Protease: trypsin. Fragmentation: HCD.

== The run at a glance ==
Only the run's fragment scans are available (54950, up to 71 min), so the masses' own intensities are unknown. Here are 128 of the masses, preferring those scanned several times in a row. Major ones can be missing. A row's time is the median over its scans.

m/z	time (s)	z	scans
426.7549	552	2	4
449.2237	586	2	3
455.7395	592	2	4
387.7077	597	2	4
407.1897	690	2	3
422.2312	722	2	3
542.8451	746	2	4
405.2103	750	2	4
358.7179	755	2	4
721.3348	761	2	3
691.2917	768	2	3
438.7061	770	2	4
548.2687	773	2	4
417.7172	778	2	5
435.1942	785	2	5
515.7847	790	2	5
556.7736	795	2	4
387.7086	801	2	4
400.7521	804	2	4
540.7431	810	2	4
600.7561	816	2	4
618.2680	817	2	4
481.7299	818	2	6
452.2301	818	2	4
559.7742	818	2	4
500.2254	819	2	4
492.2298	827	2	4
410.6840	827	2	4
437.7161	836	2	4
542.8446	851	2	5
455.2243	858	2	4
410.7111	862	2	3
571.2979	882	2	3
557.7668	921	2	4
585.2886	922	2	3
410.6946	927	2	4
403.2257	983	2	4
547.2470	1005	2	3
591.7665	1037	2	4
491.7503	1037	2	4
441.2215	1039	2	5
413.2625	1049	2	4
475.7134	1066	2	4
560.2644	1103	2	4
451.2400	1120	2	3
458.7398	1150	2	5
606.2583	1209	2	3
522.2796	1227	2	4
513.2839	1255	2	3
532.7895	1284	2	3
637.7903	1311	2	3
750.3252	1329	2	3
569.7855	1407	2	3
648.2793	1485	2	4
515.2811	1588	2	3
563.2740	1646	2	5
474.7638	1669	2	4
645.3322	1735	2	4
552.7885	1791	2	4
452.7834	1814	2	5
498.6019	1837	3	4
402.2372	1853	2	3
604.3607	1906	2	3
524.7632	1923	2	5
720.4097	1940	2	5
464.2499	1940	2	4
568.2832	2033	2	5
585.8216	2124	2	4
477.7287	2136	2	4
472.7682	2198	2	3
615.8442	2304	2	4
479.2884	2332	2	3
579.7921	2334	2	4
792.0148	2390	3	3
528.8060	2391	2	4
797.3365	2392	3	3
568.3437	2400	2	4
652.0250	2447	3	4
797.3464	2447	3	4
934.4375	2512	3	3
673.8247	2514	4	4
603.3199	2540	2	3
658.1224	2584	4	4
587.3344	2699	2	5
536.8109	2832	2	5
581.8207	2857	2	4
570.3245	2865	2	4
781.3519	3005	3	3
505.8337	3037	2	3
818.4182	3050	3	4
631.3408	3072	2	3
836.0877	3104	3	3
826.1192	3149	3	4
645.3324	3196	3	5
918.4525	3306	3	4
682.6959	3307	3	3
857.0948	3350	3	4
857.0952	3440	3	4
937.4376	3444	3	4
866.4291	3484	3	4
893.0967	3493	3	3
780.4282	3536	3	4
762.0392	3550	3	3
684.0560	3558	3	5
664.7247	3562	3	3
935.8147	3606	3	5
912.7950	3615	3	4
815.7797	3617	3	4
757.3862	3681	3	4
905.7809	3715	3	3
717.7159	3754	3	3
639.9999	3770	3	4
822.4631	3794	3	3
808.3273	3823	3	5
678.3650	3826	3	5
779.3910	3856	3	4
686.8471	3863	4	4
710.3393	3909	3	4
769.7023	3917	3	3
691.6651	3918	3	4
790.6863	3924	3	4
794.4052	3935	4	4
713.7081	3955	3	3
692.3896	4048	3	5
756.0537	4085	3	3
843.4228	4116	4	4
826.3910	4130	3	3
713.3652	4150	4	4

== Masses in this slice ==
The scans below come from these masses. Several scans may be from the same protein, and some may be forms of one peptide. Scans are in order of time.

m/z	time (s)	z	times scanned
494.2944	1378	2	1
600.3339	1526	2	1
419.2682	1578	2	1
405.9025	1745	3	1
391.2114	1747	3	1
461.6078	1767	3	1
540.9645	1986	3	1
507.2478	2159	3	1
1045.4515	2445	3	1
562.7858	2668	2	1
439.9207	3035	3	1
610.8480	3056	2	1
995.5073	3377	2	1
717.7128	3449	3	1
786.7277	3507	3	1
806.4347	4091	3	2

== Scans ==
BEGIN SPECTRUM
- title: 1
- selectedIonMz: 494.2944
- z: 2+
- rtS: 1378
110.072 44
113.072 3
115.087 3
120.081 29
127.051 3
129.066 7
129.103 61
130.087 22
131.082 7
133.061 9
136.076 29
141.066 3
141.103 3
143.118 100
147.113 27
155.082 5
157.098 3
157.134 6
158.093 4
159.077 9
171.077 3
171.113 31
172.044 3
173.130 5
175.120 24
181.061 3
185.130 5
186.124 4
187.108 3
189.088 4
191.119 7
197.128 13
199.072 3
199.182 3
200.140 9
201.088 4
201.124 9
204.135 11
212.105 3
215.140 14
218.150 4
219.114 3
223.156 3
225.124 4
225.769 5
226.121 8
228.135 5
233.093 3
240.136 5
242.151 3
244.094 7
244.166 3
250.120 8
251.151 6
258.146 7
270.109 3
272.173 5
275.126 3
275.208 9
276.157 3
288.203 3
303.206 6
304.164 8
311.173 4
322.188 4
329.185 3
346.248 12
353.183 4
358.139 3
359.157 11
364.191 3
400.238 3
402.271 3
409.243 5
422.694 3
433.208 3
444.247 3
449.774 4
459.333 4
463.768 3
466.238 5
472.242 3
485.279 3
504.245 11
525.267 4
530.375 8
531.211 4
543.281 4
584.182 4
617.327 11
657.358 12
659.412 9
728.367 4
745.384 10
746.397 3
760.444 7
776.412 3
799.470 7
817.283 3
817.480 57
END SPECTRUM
Call: AVGTEAIAKK, 99%
Peak assignments: 129.10 y(1)-H2O; 130.09 y(1)-NH3; 143.12 a(2); 147.11 y(1); 171.11 b(2); 200.14 a(3); 228.14 b(3); 240.14 internal-VGT-H2O; 258.15 internal-VGT; 275.21 y(2); 311.17 b(4)-H2O; 329.19 b(4); 346.25 y(3); 359.16 internal-GTEA; 400.24 y(8)-H2O²⁺; 409.24 y(8)²⁺; 449.77 y(9)-H2O²⁺; 459.33 y(4); 530.38 y(5); 659.41 y(6); 799.47 y(8)-H2O; 817.48 y(8)

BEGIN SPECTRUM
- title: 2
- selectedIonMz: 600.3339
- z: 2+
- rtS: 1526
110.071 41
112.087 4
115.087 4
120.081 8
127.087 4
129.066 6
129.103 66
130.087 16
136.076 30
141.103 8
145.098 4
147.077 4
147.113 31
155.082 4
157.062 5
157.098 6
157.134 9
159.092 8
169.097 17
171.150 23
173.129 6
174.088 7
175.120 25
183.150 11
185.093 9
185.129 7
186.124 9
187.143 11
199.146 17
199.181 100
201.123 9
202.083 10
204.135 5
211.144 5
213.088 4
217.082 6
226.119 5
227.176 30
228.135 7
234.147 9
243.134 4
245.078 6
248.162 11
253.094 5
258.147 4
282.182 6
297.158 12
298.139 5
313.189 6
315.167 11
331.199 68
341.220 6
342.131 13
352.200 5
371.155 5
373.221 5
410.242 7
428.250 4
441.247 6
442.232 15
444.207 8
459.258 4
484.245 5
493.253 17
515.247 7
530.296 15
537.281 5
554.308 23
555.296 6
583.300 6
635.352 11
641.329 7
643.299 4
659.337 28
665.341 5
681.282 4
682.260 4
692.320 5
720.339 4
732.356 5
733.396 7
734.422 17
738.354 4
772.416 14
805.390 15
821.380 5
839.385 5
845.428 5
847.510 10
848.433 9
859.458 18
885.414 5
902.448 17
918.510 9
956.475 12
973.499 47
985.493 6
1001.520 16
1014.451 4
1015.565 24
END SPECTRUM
Call: LINSIEAQPSK, 99%
Peak assignments: 129.10 y(1)-H2O; 130.09 y(1)-NH3; 147.11 y(1); 199.18 a(2); 227.18 b(2); 234.15 y(2); 297.16 internal-AQP; 313.19 y(3)-H2O; 315.17 internal-INS; 331.20 y(3); 341.22 b(3); 410.24 b(4)-H2O; 428.25 b(4); 441.25 y(4)-H2O; 442.23 y(4)-NH3; 444.21 internal-NSIE; 459.26 y(4); 530.30 y(5); 641.33 y(6)-H2O; 659.34 y(6); 772.42 y(7); 859.46 y(8); 956.48 y(9)-NH3; 973.50 y(9)

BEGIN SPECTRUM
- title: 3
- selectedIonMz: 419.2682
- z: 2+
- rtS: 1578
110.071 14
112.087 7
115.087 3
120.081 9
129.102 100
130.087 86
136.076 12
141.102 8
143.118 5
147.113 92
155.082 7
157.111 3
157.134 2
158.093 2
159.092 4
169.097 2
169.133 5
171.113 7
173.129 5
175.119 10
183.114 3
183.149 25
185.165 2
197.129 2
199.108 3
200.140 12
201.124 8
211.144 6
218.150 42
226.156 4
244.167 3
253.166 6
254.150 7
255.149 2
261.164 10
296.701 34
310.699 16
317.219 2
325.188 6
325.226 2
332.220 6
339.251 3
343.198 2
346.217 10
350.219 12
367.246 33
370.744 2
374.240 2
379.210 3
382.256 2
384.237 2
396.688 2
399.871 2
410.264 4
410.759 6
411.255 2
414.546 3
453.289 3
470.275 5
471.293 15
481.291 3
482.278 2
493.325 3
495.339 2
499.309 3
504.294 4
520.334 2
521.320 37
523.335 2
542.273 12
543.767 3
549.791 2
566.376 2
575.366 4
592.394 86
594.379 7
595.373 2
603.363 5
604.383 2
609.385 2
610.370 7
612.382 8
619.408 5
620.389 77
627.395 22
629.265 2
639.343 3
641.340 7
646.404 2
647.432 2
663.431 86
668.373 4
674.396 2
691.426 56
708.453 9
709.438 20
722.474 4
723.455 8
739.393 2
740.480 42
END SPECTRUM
Call: PLRPGVAK, 99%
Peak assignments: 112.09 immonium R-NH3; 129.10 y(1)-H2O; 130.09 y(1)-NH3; 143.12 internal-VA-CO; 147.11 y(1); 155.08 internal-PG; 171.11 internal-VA; 183.15 a(2); 200.14 y(2)-H2O; 201.12 y(2)-NH3; 211.14 b(2); 218.15 y(2); 254.15 internal-PGV; 261.16 b(5)²⁺; 310.70 b(6)²⁺; 317.22 y(3); 325.19 internal-PGVA; 339.25 a(3); 346.22 b(7)²⁺; 350.22 b(3)-NH3; 367.25 b(3); 370.74 y(7)²⁺; 374.24 y(4); 410.26 precursor-H2O²⁺; 410.76 precursor-NH3²⁺; 471.29 y(5); 493.33 a(5); 504.29 b(5)-NH3; 521.32 b(5); 592.39 a(6); 603.36 b(6)-NH3; 610.37 y(6)-NH3; 620.39 b(6); 627.40 y(6); 663.43 a(7); 674.40 b(7)-NH3; 691.43 b(7); 723.46 y(7)-NH3; 740.48 y(7)

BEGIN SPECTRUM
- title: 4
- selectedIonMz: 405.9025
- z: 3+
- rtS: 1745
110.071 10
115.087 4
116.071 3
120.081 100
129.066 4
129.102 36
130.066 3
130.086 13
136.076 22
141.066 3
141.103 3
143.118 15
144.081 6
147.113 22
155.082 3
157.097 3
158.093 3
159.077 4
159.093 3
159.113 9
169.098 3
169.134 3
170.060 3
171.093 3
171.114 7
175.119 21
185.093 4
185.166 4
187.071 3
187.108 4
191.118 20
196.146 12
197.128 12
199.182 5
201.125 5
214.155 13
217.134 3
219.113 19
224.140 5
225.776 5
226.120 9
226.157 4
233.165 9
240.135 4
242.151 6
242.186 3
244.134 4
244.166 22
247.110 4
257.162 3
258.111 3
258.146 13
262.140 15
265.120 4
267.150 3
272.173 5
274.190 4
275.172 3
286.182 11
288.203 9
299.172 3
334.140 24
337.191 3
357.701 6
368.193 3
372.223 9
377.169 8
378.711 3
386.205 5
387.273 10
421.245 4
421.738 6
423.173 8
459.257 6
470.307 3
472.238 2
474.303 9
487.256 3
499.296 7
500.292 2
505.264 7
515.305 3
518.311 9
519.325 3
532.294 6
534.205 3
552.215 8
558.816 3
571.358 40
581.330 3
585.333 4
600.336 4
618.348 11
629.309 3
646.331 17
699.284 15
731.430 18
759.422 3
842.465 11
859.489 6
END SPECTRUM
Call: VSGLQLLKDDK, 99%
Peak assignments: 129.10 y(1)-H2O; 130.09 y(1)-NH3; 147.11 y(1); 159.11 a(2); 169.10 b(2)-H2O; 187.11 b(2); 226.12 b(3)-H2O; 240.14 internal-SGL-H2O; 244.13 b(3); 258.15 internal-SGL; 262.14 y(2); 299.17 internal-GLQ; 357.70 y(6)-NH3²⁺; 377.17 y(3); 386.21 internal-SGLQ; 421.25 y(7)-H2O²⁺; 421.74 y(7)-NH3²⁺; 472.24 internal-LKDD; 487.26 y(4)-H2O; 505.26 y(4); 515.31 y(9)²⁺; 558.82 y(10)²⁺; 581.33 b(6)-NH3; 600.34 y(5)-H2O; 618.35 y(5); 731.43 y(6); 842.47 y(7)-NH3; 859.49 y(7)

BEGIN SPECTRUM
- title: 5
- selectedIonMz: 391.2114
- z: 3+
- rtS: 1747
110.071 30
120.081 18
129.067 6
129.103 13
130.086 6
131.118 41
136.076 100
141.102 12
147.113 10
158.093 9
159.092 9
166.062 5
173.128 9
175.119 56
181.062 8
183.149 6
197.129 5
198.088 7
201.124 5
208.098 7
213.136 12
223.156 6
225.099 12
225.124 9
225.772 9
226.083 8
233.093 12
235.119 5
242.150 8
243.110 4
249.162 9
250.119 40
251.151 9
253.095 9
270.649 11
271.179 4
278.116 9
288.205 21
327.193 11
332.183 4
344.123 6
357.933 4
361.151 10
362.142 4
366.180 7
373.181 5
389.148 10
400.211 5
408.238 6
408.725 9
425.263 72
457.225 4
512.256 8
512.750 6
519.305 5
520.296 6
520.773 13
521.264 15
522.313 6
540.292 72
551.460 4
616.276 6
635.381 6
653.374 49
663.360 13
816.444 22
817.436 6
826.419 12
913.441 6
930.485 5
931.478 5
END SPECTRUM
Call: LQNYLDHLR, 99%
Peak assignments: 110.07 immonium H; 136.08 immonium Y; 158.09 y(1)-NH3; 175.12 y(1); 213.14 y(3)²⁺; 223.16 internal-HL-CO; 225.10 internal-DH-CO; 225.12 b(2)-NH3; 242.15 b(2); 243.11 internal-QN; 250.12 internal-NY-CO; 251.15 internal-HL; 253.10 internal-DH; 270.65 y(4)²⁺; 271.18 y(2)-NH3; 278.12 internal-NY; 288.21 y(2); 327.19 y(5)²⁺; 366.18 internal-LDH; 400.21 y(6)-NH3²⁺; 408.24 y(3)-NH3; 408.73 y(6)²⁺; 425.26 y(3); 520.77 y(8)-H2O²⁺; 521.26 y(8)-NH3²⁺; 540.29 y(4); 653.37 y(5); 816.44 y(6); 930.49 y(7)

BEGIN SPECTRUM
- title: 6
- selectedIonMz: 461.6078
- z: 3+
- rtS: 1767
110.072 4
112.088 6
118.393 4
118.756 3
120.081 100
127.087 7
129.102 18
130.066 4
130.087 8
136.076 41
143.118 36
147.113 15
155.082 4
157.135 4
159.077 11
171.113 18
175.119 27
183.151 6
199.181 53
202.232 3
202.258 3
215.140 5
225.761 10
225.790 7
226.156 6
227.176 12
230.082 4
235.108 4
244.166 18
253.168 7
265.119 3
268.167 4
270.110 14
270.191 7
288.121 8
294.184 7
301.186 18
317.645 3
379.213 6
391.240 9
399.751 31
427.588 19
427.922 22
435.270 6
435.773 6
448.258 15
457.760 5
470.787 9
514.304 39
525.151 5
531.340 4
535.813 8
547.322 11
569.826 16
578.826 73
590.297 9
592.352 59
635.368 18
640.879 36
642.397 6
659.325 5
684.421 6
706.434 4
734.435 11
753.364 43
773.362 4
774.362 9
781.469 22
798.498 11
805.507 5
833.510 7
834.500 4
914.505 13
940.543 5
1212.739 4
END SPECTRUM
Call: LIESAAPGIISRR, 99%
Peak assignments: 112.09 immonium R-NH3; 175.12 y(1); 199.18 a(2); 227.18 b(2); 268.17 internal-PGI; 270.11 internal-ESA-H2O; 288.12 internal-ESA; 391.24 y(7)-NH3²⁺; 399.75 y(7)²⁺; 435.27 y(8)²⁺; 470.79 y(9)²⁺; 514.30 y(10)²⁺; 531.34 y(4); 569.83 y(11)-H2O²⁺; 578.83 y(11)²⁺; 635.37 y(12)²⁺; 684.42 y(6)-NH3; 781.47 y(7)-NH3; 798.50 y(7)

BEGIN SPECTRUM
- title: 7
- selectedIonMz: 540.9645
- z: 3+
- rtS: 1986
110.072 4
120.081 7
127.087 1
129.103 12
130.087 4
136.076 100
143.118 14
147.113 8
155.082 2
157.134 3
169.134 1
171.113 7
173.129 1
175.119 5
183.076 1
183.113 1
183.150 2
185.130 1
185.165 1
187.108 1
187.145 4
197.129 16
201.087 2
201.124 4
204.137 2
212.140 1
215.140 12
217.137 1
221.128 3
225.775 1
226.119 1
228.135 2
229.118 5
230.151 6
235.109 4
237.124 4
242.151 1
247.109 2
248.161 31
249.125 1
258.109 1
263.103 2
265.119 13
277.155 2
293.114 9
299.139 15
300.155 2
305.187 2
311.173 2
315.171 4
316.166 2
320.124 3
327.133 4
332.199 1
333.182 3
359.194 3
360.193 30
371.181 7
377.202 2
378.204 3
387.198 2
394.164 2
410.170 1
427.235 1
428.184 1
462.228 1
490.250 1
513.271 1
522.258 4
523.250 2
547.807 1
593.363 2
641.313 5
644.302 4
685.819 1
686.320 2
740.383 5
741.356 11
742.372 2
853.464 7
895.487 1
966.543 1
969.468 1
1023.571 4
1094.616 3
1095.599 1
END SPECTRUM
Call: AVEAGVAGIIVSNHGAR, 90%
Peak assignments: 110.07 immonium H; 143.12 a(2); 171.11 b(2); 175.12 y(1); 300.16 b(3); 427.24 y(8)²⁺; 547.81 y(11)²⁺; 641.31 y(6); 740.38 y(7); 853.46 y(8); 966.54 y(9); 1023.57 y(10); 1094.62 y(11)
Apparently also in the isolation window: IDLPGAEPDR [z=2] - 229.12 b(2); 387.20 y(3); 644.30 y(6); 741.36 y(7); 969.47 y(9)

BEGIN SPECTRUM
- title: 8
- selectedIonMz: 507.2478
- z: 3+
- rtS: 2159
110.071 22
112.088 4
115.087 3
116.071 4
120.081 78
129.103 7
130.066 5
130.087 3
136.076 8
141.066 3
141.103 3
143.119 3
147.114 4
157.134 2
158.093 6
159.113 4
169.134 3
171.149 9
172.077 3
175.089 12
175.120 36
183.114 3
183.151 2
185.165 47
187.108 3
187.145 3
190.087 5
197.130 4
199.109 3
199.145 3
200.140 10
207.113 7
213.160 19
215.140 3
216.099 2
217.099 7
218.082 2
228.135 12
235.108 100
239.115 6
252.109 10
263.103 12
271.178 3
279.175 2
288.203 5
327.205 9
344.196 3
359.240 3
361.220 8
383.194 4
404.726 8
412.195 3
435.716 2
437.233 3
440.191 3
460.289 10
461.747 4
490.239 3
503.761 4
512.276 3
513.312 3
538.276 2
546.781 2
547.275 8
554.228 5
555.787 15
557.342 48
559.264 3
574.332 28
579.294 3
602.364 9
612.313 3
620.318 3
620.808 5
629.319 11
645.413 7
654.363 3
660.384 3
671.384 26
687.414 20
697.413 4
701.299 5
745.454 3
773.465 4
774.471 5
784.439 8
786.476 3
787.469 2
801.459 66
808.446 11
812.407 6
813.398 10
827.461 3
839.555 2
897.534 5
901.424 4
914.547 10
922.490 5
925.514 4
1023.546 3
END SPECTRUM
Call: DFFSTNHNPVSVR, 99%
Peak assignments: 110.07 immonium H; 112.09 immonium R-NH3; 120.08 immonium F; 158.09 y(1)-NH3; 159.11 internal-VS-CO; 169.13 internal-PV-CO; 175.12 y(1); 187.11 internal-VS; 197.13 internal-PV; 216.10 internal-TN; 235.11 a(2); 252.11 internal-NH; 263.10 b(2); 279.18 y(5)²⁺; 344.20 y(3)-NH3; 361.22 y(3); 404.73 y(7)²⁺; 440.19 internal-STNH; 460.29 y(4); 461.75 y(8)²⁺; 503.76 y(9)-NH3²⁺; 512.28 y(9)²⁺; 546.78 y(10)-H2O²⁺; 547.28 y(10)-NH3²⁺; 555.79 y(10)²⁺; 557.34 y(5); 620.32 y(11)-H2O²⁺; 620.81 y(11)-NH3²⁺; 629.32 y(11)²⁺; 654.36 y(6)-NH3; 671.38 y(6); 808.45 y(7); 922.49 y(8); 1023.55 y(9)

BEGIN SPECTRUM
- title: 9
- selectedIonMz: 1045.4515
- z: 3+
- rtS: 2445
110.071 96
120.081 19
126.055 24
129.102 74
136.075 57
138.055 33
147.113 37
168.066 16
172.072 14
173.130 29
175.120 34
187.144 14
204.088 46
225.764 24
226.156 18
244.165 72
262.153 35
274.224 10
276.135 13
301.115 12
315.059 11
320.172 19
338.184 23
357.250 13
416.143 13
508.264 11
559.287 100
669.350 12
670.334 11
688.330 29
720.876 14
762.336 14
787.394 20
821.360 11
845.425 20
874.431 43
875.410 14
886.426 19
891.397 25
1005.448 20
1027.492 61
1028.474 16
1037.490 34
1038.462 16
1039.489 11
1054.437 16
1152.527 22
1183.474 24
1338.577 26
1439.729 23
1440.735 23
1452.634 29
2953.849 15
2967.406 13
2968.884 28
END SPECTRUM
Call: KLEM[+15.9949]DEEYEGNLDVNGEDYSVEPAESR with an M+1 precursor, 90%; else KLEM[+15.9949]DEEYEGN[+0.9840]LDVNGEDYSVEPAESR, 5%
Deamidation and a 13C precursor both add about 1 Da.
Peak assignments (first sequence): 136.08 immonium Y; 175.12 y(1); 262.15 y(2); 301.12 internal-EGN; 416.14 internal-NGED; 559.29 y(5); 688.33 y(6); 762.34 b(6); 787.39 y(7); 874.43 y(8); 1037.49 y(9); 1054.44 b(8); 1152.53 y(10); 1183.47 b(9); 1338.58 y(12); 1452.63 y(13)

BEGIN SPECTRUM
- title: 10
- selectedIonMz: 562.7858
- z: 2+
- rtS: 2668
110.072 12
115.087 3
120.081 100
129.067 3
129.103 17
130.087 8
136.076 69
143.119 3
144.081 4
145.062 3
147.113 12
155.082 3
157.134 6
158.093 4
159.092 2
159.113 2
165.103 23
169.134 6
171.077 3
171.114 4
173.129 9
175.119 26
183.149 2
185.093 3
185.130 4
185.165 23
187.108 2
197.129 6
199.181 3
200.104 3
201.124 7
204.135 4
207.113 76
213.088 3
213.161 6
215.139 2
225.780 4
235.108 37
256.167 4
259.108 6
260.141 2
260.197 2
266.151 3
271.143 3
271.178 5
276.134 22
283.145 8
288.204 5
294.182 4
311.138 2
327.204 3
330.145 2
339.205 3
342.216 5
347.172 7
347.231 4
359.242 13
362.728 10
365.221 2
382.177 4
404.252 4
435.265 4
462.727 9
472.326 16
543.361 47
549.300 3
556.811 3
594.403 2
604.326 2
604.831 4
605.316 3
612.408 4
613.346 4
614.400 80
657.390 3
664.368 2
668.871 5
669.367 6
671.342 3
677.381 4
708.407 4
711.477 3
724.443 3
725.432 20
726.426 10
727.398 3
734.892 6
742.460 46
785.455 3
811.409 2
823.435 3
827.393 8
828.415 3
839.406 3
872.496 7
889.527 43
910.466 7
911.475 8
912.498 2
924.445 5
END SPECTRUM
Call: LSPDEAFAFK, 50%
Peak assignments: 120.08 immonium F; 129.10 y(1)-H2O; 130.09 y(1)-NH3; 147.11 y(1); 173.13 a(2); 201.12 b(2); 294.18 y(2); 365.22 y(3); 462.73 y(8)²⁺; 827.39 y(7); 924.45 y(8)
Apparently also in the isolation window: AYFQAAIALR [z=2] - 175.12 y(1); 235.11 b(2); 288.20 y(2); 359.24 y(3); 382.18 b(3); 472.33 y(4); 543.36 y(5); 614.40 y(6); 742.46 y(7); 889.53 y(8)

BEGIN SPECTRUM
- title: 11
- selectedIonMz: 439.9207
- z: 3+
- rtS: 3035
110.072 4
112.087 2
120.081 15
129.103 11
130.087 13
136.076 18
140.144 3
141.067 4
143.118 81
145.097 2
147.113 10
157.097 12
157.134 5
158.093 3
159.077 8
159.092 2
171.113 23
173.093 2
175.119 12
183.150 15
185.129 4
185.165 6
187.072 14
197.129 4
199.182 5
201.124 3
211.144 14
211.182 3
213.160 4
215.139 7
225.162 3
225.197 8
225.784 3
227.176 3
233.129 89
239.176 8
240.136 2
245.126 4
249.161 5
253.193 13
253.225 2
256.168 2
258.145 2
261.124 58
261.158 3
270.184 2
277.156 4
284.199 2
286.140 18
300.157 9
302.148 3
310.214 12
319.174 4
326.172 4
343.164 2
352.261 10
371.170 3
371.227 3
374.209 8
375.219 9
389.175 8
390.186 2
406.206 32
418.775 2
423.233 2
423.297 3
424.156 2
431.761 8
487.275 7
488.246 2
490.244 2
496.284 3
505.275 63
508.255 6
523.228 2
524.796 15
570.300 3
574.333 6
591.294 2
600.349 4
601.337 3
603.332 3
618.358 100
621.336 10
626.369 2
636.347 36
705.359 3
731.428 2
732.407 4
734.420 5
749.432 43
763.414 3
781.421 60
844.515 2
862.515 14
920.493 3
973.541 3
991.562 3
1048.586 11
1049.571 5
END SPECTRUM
Call: GLVGEIIGRFEK, 99%
Peak assignments: 112.09 immonium R-NH3; 120.08 immonium F; 129.10 y(1)-H2O; 130.09 y(1)-NH3; 143.12 a(2); 147.11 y(1); 171.11 b(2); 258.15 y(2)-H2O; 270.18 b(3); 284.20 internal-IIG; 286.14 internal-VGE; 300.16 internal-GEI; 375.22 y(6)²⁺; 431.76 y(7)²⁺; 487.28 y(8)-H2O²⁺; 490.24 internal-GRFE; 496.28 y(8)²⁺; 524.80 y(9)²⁺; 574.33 y(10)²⁺; 636.35 y(5); 731.43 y(6)-H2O; 732.41 y(6)-NH3; 749.43 y(6); 862.52 y(7); 973.54 y(8)-H2O; 991.56 y(8); 1048.59 y(9)

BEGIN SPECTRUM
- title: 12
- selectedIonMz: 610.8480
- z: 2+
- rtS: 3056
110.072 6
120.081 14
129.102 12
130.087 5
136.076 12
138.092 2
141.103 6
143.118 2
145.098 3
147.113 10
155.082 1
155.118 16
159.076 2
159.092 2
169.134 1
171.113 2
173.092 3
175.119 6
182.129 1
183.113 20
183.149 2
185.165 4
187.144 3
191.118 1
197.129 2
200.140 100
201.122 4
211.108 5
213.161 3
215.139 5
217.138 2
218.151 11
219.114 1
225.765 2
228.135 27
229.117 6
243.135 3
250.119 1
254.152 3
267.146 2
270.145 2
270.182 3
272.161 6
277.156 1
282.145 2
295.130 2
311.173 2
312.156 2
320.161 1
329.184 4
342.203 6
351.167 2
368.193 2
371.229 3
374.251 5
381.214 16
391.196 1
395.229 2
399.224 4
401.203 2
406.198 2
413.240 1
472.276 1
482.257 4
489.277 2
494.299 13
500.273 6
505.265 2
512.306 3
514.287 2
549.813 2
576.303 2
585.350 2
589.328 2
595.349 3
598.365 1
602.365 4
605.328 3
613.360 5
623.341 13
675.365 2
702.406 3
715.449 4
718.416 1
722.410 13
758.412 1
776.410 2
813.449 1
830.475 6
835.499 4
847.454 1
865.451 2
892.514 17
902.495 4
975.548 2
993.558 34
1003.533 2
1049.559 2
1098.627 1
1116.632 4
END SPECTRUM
Call: NLTGLVELYAK, 99%
Peak assignments: 129.10 y(1)-H2O; 130.09 y(1)-NH3; 136.08 immonium Y; 143.12 internal-GL-CO; 147.11 y(1); 159.08 internal-TG; 171.11 internal-GL; 185.17 internal-LV-CO; 187.14 internal-LT-CO; 197.13 internal-LT-H2O; 200.14 a(2); 201.12 y(2)-NH3; 211.11 b(2)-NH3; 213.16 internal-LV; 215.14 internal-LT; 218.15 y(2); 228.14 b(2); 229.12 internal-VE; 243.14 internal-EL; 254.15 internal-LTG-H2O; 270.18 internal-GLV; 272.16 internal-LTG; 277.16 internal-LY; 311.17 b(3)-H2O; 312.16 b(3)-NH3; 329.18 b(3); 342.20 internal-LVE; 368.19 b(4)-H2O; 371.23 internal-TGLV; 381.21 y(3); 399.22 internal-GLVE; 406.20 internal-ELY; 482.26 b(5)-NH3; 494.30 y(4); 505.27 internal-VELY; 605.33 y(5)-H2O; 623.34 y(5); 722.41 y(6); 835.50 y(7); 892.51 y(8); 975.55 y(9)-H2O; 993.56 y(9)

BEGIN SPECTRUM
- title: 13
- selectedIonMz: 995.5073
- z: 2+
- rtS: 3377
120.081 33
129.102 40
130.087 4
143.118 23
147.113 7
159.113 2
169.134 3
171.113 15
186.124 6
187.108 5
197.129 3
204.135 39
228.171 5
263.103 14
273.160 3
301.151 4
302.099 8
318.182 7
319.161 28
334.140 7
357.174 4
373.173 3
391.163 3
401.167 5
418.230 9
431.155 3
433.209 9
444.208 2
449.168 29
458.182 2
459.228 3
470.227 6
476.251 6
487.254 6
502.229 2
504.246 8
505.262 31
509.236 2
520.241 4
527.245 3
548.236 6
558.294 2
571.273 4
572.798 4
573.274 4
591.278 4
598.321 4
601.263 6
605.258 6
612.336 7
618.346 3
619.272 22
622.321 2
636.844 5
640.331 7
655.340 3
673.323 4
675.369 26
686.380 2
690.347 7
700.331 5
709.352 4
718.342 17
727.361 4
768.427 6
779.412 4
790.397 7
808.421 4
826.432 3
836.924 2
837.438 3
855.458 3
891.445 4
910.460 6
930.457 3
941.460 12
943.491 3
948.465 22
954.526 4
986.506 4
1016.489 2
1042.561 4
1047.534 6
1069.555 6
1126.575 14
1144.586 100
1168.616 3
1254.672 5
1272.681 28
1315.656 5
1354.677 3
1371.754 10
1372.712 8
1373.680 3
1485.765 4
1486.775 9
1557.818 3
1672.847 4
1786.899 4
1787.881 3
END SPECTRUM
Call: GIFDADVKPVGTDGISVDGK, 99%
Peak assignments: 120.08 immonium F; 129.10 y(1)-H2O; 130.09 y(1)-NH3; 143.12 a(2); 147.11 y(1); 169.13 internal-PV-CO; 171.11 b(2); 186.12 y(2)-H2O; 187.11 y(2)-NH3; 197.13 internal-PV; 204.14 y(2); 228.17 internal-VK; 263.10 internal-FD; 301.15 y(3)-H2O; 302.10 internal-DAD; 318.18 b(3); 319.16 y(3); 334.14 internal-FDA; 373.17 internal-VGTD; 401.17 internal-DADV; 418.23 y(4); 433.21 b(4); 449.17 internal-FDAD; 470.23 internal-PVGTD; 476.25 a(5); 487.25 y(5)-H2O; 504.25 b(5); 505.26 y(5); 527.25 internal-PVGTDG; 572.80 y(12)²⁺; 591.28 a(6); 601.26 b(6)-H2O; 618.35 y(6); 619.27 b(6); 636.84 y(13)²⁺; 675.37 y(7); 686.38 y(14)²⁺; 690.35 a(7); 700.33 b(7)-H2O; 718.34 b(7); 779.41 y(16)²⁺; 790.40 y(8); 836.92 y(17)²⁺; 891.45 y(9); 910.46 y(18)²⁺; 930.46 y(10)-H2O; 943.49 b(9); 948.47 y(10); 986.51 precursor-H2O²⁺; 1042.56 b(10); 1047.53 y(11); 1126.58 y(12)-H2O; 1144.59 y(12); 1254.67 y(13)-H2O; 1272.68 y(13); 1315.66 b(13); 1354.68 b(14)-H2O; 1371.75 y(14); 1485.77 b(15); 1486.78 y(15); 1557.82 y(16); 1672.85 y(17); 1786.90 b(18)

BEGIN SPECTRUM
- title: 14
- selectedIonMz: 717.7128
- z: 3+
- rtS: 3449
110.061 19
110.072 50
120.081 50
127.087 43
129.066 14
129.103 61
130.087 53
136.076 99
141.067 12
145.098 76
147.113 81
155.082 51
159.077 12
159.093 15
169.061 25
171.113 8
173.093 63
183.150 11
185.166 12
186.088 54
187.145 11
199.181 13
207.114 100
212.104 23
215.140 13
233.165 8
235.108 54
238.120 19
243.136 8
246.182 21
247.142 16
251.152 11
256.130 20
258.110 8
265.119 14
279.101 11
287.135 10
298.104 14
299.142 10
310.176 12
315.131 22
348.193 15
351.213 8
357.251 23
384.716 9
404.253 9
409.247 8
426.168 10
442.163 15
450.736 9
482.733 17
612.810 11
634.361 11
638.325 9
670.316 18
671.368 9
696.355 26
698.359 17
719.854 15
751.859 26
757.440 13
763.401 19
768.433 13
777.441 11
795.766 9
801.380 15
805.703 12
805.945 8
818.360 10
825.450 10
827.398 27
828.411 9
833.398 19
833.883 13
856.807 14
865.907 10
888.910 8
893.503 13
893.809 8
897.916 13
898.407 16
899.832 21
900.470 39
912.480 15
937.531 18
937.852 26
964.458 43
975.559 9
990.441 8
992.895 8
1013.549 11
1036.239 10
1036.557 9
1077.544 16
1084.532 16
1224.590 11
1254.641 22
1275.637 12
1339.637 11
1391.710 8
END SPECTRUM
Call: SFILWLHGLGDSGPANEPIK, 99%
Peak assignments: 110.07 immonium H; 120.08 immonium F; 129.10 y(1)-H2O; 130.09 y(1)-NH3; 147.11 y(1); 159.09 immonium W; 207.11 a(2); 235.11 b(2); 315.13 internal-ANE; 348.19 b(3); 357.25 y(3); 384.72 y(7)²⁺; 671.37 y(6); 696.36 y(14)²⁺; 768.43 y(7); 825.45 y(8); 912.48 y(9); 1084.53 y(11); 1254.64 y(13); 1391.71 y(14)
Apparently also in the isolation window: ATGQEYYDFLHEFM[+15.9949]SAVK [z=3] - 173.09 b(2); 246.18 y(2); 404.25 y(4); 698.36 y(6); 827.40 y(7); 964.46 y(8); 1077.54 y(9); 1339.64 y(11)

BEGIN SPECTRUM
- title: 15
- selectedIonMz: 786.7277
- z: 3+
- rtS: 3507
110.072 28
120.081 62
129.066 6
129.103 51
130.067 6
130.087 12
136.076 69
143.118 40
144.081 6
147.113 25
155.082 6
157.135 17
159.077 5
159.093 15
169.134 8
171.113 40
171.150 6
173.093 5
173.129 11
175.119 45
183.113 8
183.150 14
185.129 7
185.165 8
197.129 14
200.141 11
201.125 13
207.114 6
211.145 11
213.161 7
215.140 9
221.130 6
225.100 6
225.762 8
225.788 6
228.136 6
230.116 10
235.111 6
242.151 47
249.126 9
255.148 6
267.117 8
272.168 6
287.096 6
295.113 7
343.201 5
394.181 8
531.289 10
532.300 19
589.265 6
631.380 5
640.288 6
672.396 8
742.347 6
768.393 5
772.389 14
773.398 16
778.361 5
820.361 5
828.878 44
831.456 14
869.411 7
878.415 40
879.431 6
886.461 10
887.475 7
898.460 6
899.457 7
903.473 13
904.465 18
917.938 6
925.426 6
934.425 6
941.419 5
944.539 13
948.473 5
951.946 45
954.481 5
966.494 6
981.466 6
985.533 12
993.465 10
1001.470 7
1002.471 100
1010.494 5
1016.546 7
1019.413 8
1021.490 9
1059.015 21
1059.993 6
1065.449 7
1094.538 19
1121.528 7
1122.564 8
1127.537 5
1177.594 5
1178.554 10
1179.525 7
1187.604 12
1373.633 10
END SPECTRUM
Call: GLAITFVSSASDSDVLNQVQER + a sodium ion in place of a proton (+21.982 Da) (site open), 90%
From: RNA helicase (LOC123183423, A0A3B5Y8V4)
Peak assignments: 120.08 immonium F; 143.12 a(2); 157.14 internal-LA-CO; 159.08 internal-SA; 171.11 b(2); 175.12 y(1); 185.13 internal-LA; 185.17 internal-VL-CO; 197.13 internal-IT-H2O; 200.14 internal-LN-CO; 213.16 internal-VL; 215.14 internal-IT; 221.13 internal-TF-CO; 228.14 internal-LN; 242.15 b(3); 249.13 internal-TF; 531.29 y(4); 773.40 y(6); 820.36 y(15)-NH3²⁺; 828.88 y(15)²⁺; 869.41 y(16)-H2O²⁺; 878.42 y(16)²⁺; 951.95 y(17)²⁺; 993.47 y(18)-H2O²⁺; 1002.47 y(18)²⁺; 1016.55 b(11)-H2O; 1059.02 y(19)²⁺; 1094.54 y(20)²⁺; 1187.60 y(10); 1373.63 b(14)

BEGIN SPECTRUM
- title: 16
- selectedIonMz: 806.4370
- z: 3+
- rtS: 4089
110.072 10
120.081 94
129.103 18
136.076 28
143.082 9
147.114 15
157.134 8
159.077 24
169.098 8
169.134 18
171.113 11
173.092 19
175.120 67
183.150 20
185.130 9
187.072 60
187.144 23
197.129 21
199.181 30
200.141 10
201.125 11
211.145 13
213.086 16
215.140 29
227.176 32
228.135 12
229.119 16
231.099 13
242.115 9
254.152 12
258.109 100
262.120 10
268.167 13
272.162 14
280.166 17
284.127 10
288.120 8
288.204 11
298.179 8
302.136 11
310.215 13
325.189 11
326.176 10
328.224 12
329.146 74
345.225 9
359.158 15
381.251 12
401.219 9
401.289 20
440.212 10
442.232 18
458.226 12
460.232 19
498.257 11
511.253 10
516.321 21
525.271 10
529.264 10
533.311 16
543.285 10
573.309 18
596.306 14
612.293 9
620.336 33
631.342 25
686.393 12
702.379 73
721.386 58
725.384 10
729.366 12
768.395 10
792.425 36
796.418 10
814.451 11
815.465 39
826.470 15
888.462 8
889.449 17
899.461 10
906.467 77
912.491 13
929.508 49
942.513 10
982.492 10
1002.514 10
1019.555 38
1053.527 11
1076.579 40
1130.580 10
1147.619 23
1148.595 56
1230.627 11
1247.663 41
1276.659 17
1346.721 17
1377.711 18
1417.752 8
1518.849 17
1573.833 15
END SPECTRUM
Call: LLTAVSASTPVTEAFNLADDILR, 99%
Peak assignments: 120.08 immonium F; 175.12 y(1); 199.18 a(2); 227.18 b(2); 254.15 internal-TAV-H2O; 272.16 internal-TAV; 280.17 internal-TPV-H2O; 284.13 internal-TEA-H2O; 288.20 y(2); 298.18 internal-TPV; 302.14 internal-TEA; 310.22 b(3)-H2O; 328.22 b(3); 381.25 b(4)-H2O; 401.29 y(3); 498.26 internal-PVTEA; 516.32 y(4); 631.34 y(5); 702.38 y(6); 815.47 y(7); 826.47 b(9)-H2O; 912.49 y(8)-NH3; 929.51 y(8); 1076.58 y(9); 1130.58 y(10)-NH3; 1147.62 y(10); 1276.66 y(11); 1377.71 y(12); 1573.83 y(14)
Apparently also in the isolation window: DAAALTADAVTAVVELNATSSTAVR [z=3] - 187.07 b(2); 258.11 b(3); 329.15 b(4); 345.23 y(3); 442.23 b(5); 620.34 y(6); 721.39 y(7); 792.43 y(8); 906.47 y(9); 1019.56 y(10); 1148.60 y(11); 1247.66 y(12)

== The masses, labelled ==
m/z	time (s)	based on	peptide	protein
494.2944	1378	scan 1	AVGTEAIAKK	-
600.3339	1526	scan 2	LINSIEAQPSK	-
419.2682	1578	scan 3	PLRPGVAK	-
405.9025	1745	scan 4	VSGLQLLKDDK	-
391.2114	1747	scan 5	LQNYLDHLR	-
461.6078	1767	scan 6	LIESAAPGIISRR	-
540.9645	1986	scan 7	AVEAGVAGIIVSNHGAR	-
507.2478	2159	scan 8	DFFSTNHNPVSVR	-
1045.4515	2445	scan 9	KLEM[+15.9949]DEEYEGNLDVNGEDYSVEPAESR with an M+1 precursor	-
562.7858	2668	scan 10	LSPDEAFAFK (uncertain)	-
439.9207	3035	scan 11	GLVGEIIGRFEK	-
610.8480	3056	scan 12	NLTGLVELYAK	-
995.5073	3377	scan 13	GIFDADVKPVGTDGISVDGK	-
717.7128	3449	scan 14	SFILWLHGLGDSGPANEPIK	-
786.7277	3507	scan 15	GLAITFVSSASDSDVLNQVQER with a sodium ion in place of a proton (+21.982 Da); the site is not settled	RNA helicase (A0A3B5Y8V4)
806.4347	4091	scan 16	LLTAVSASTPVTEAFNLADDILR	-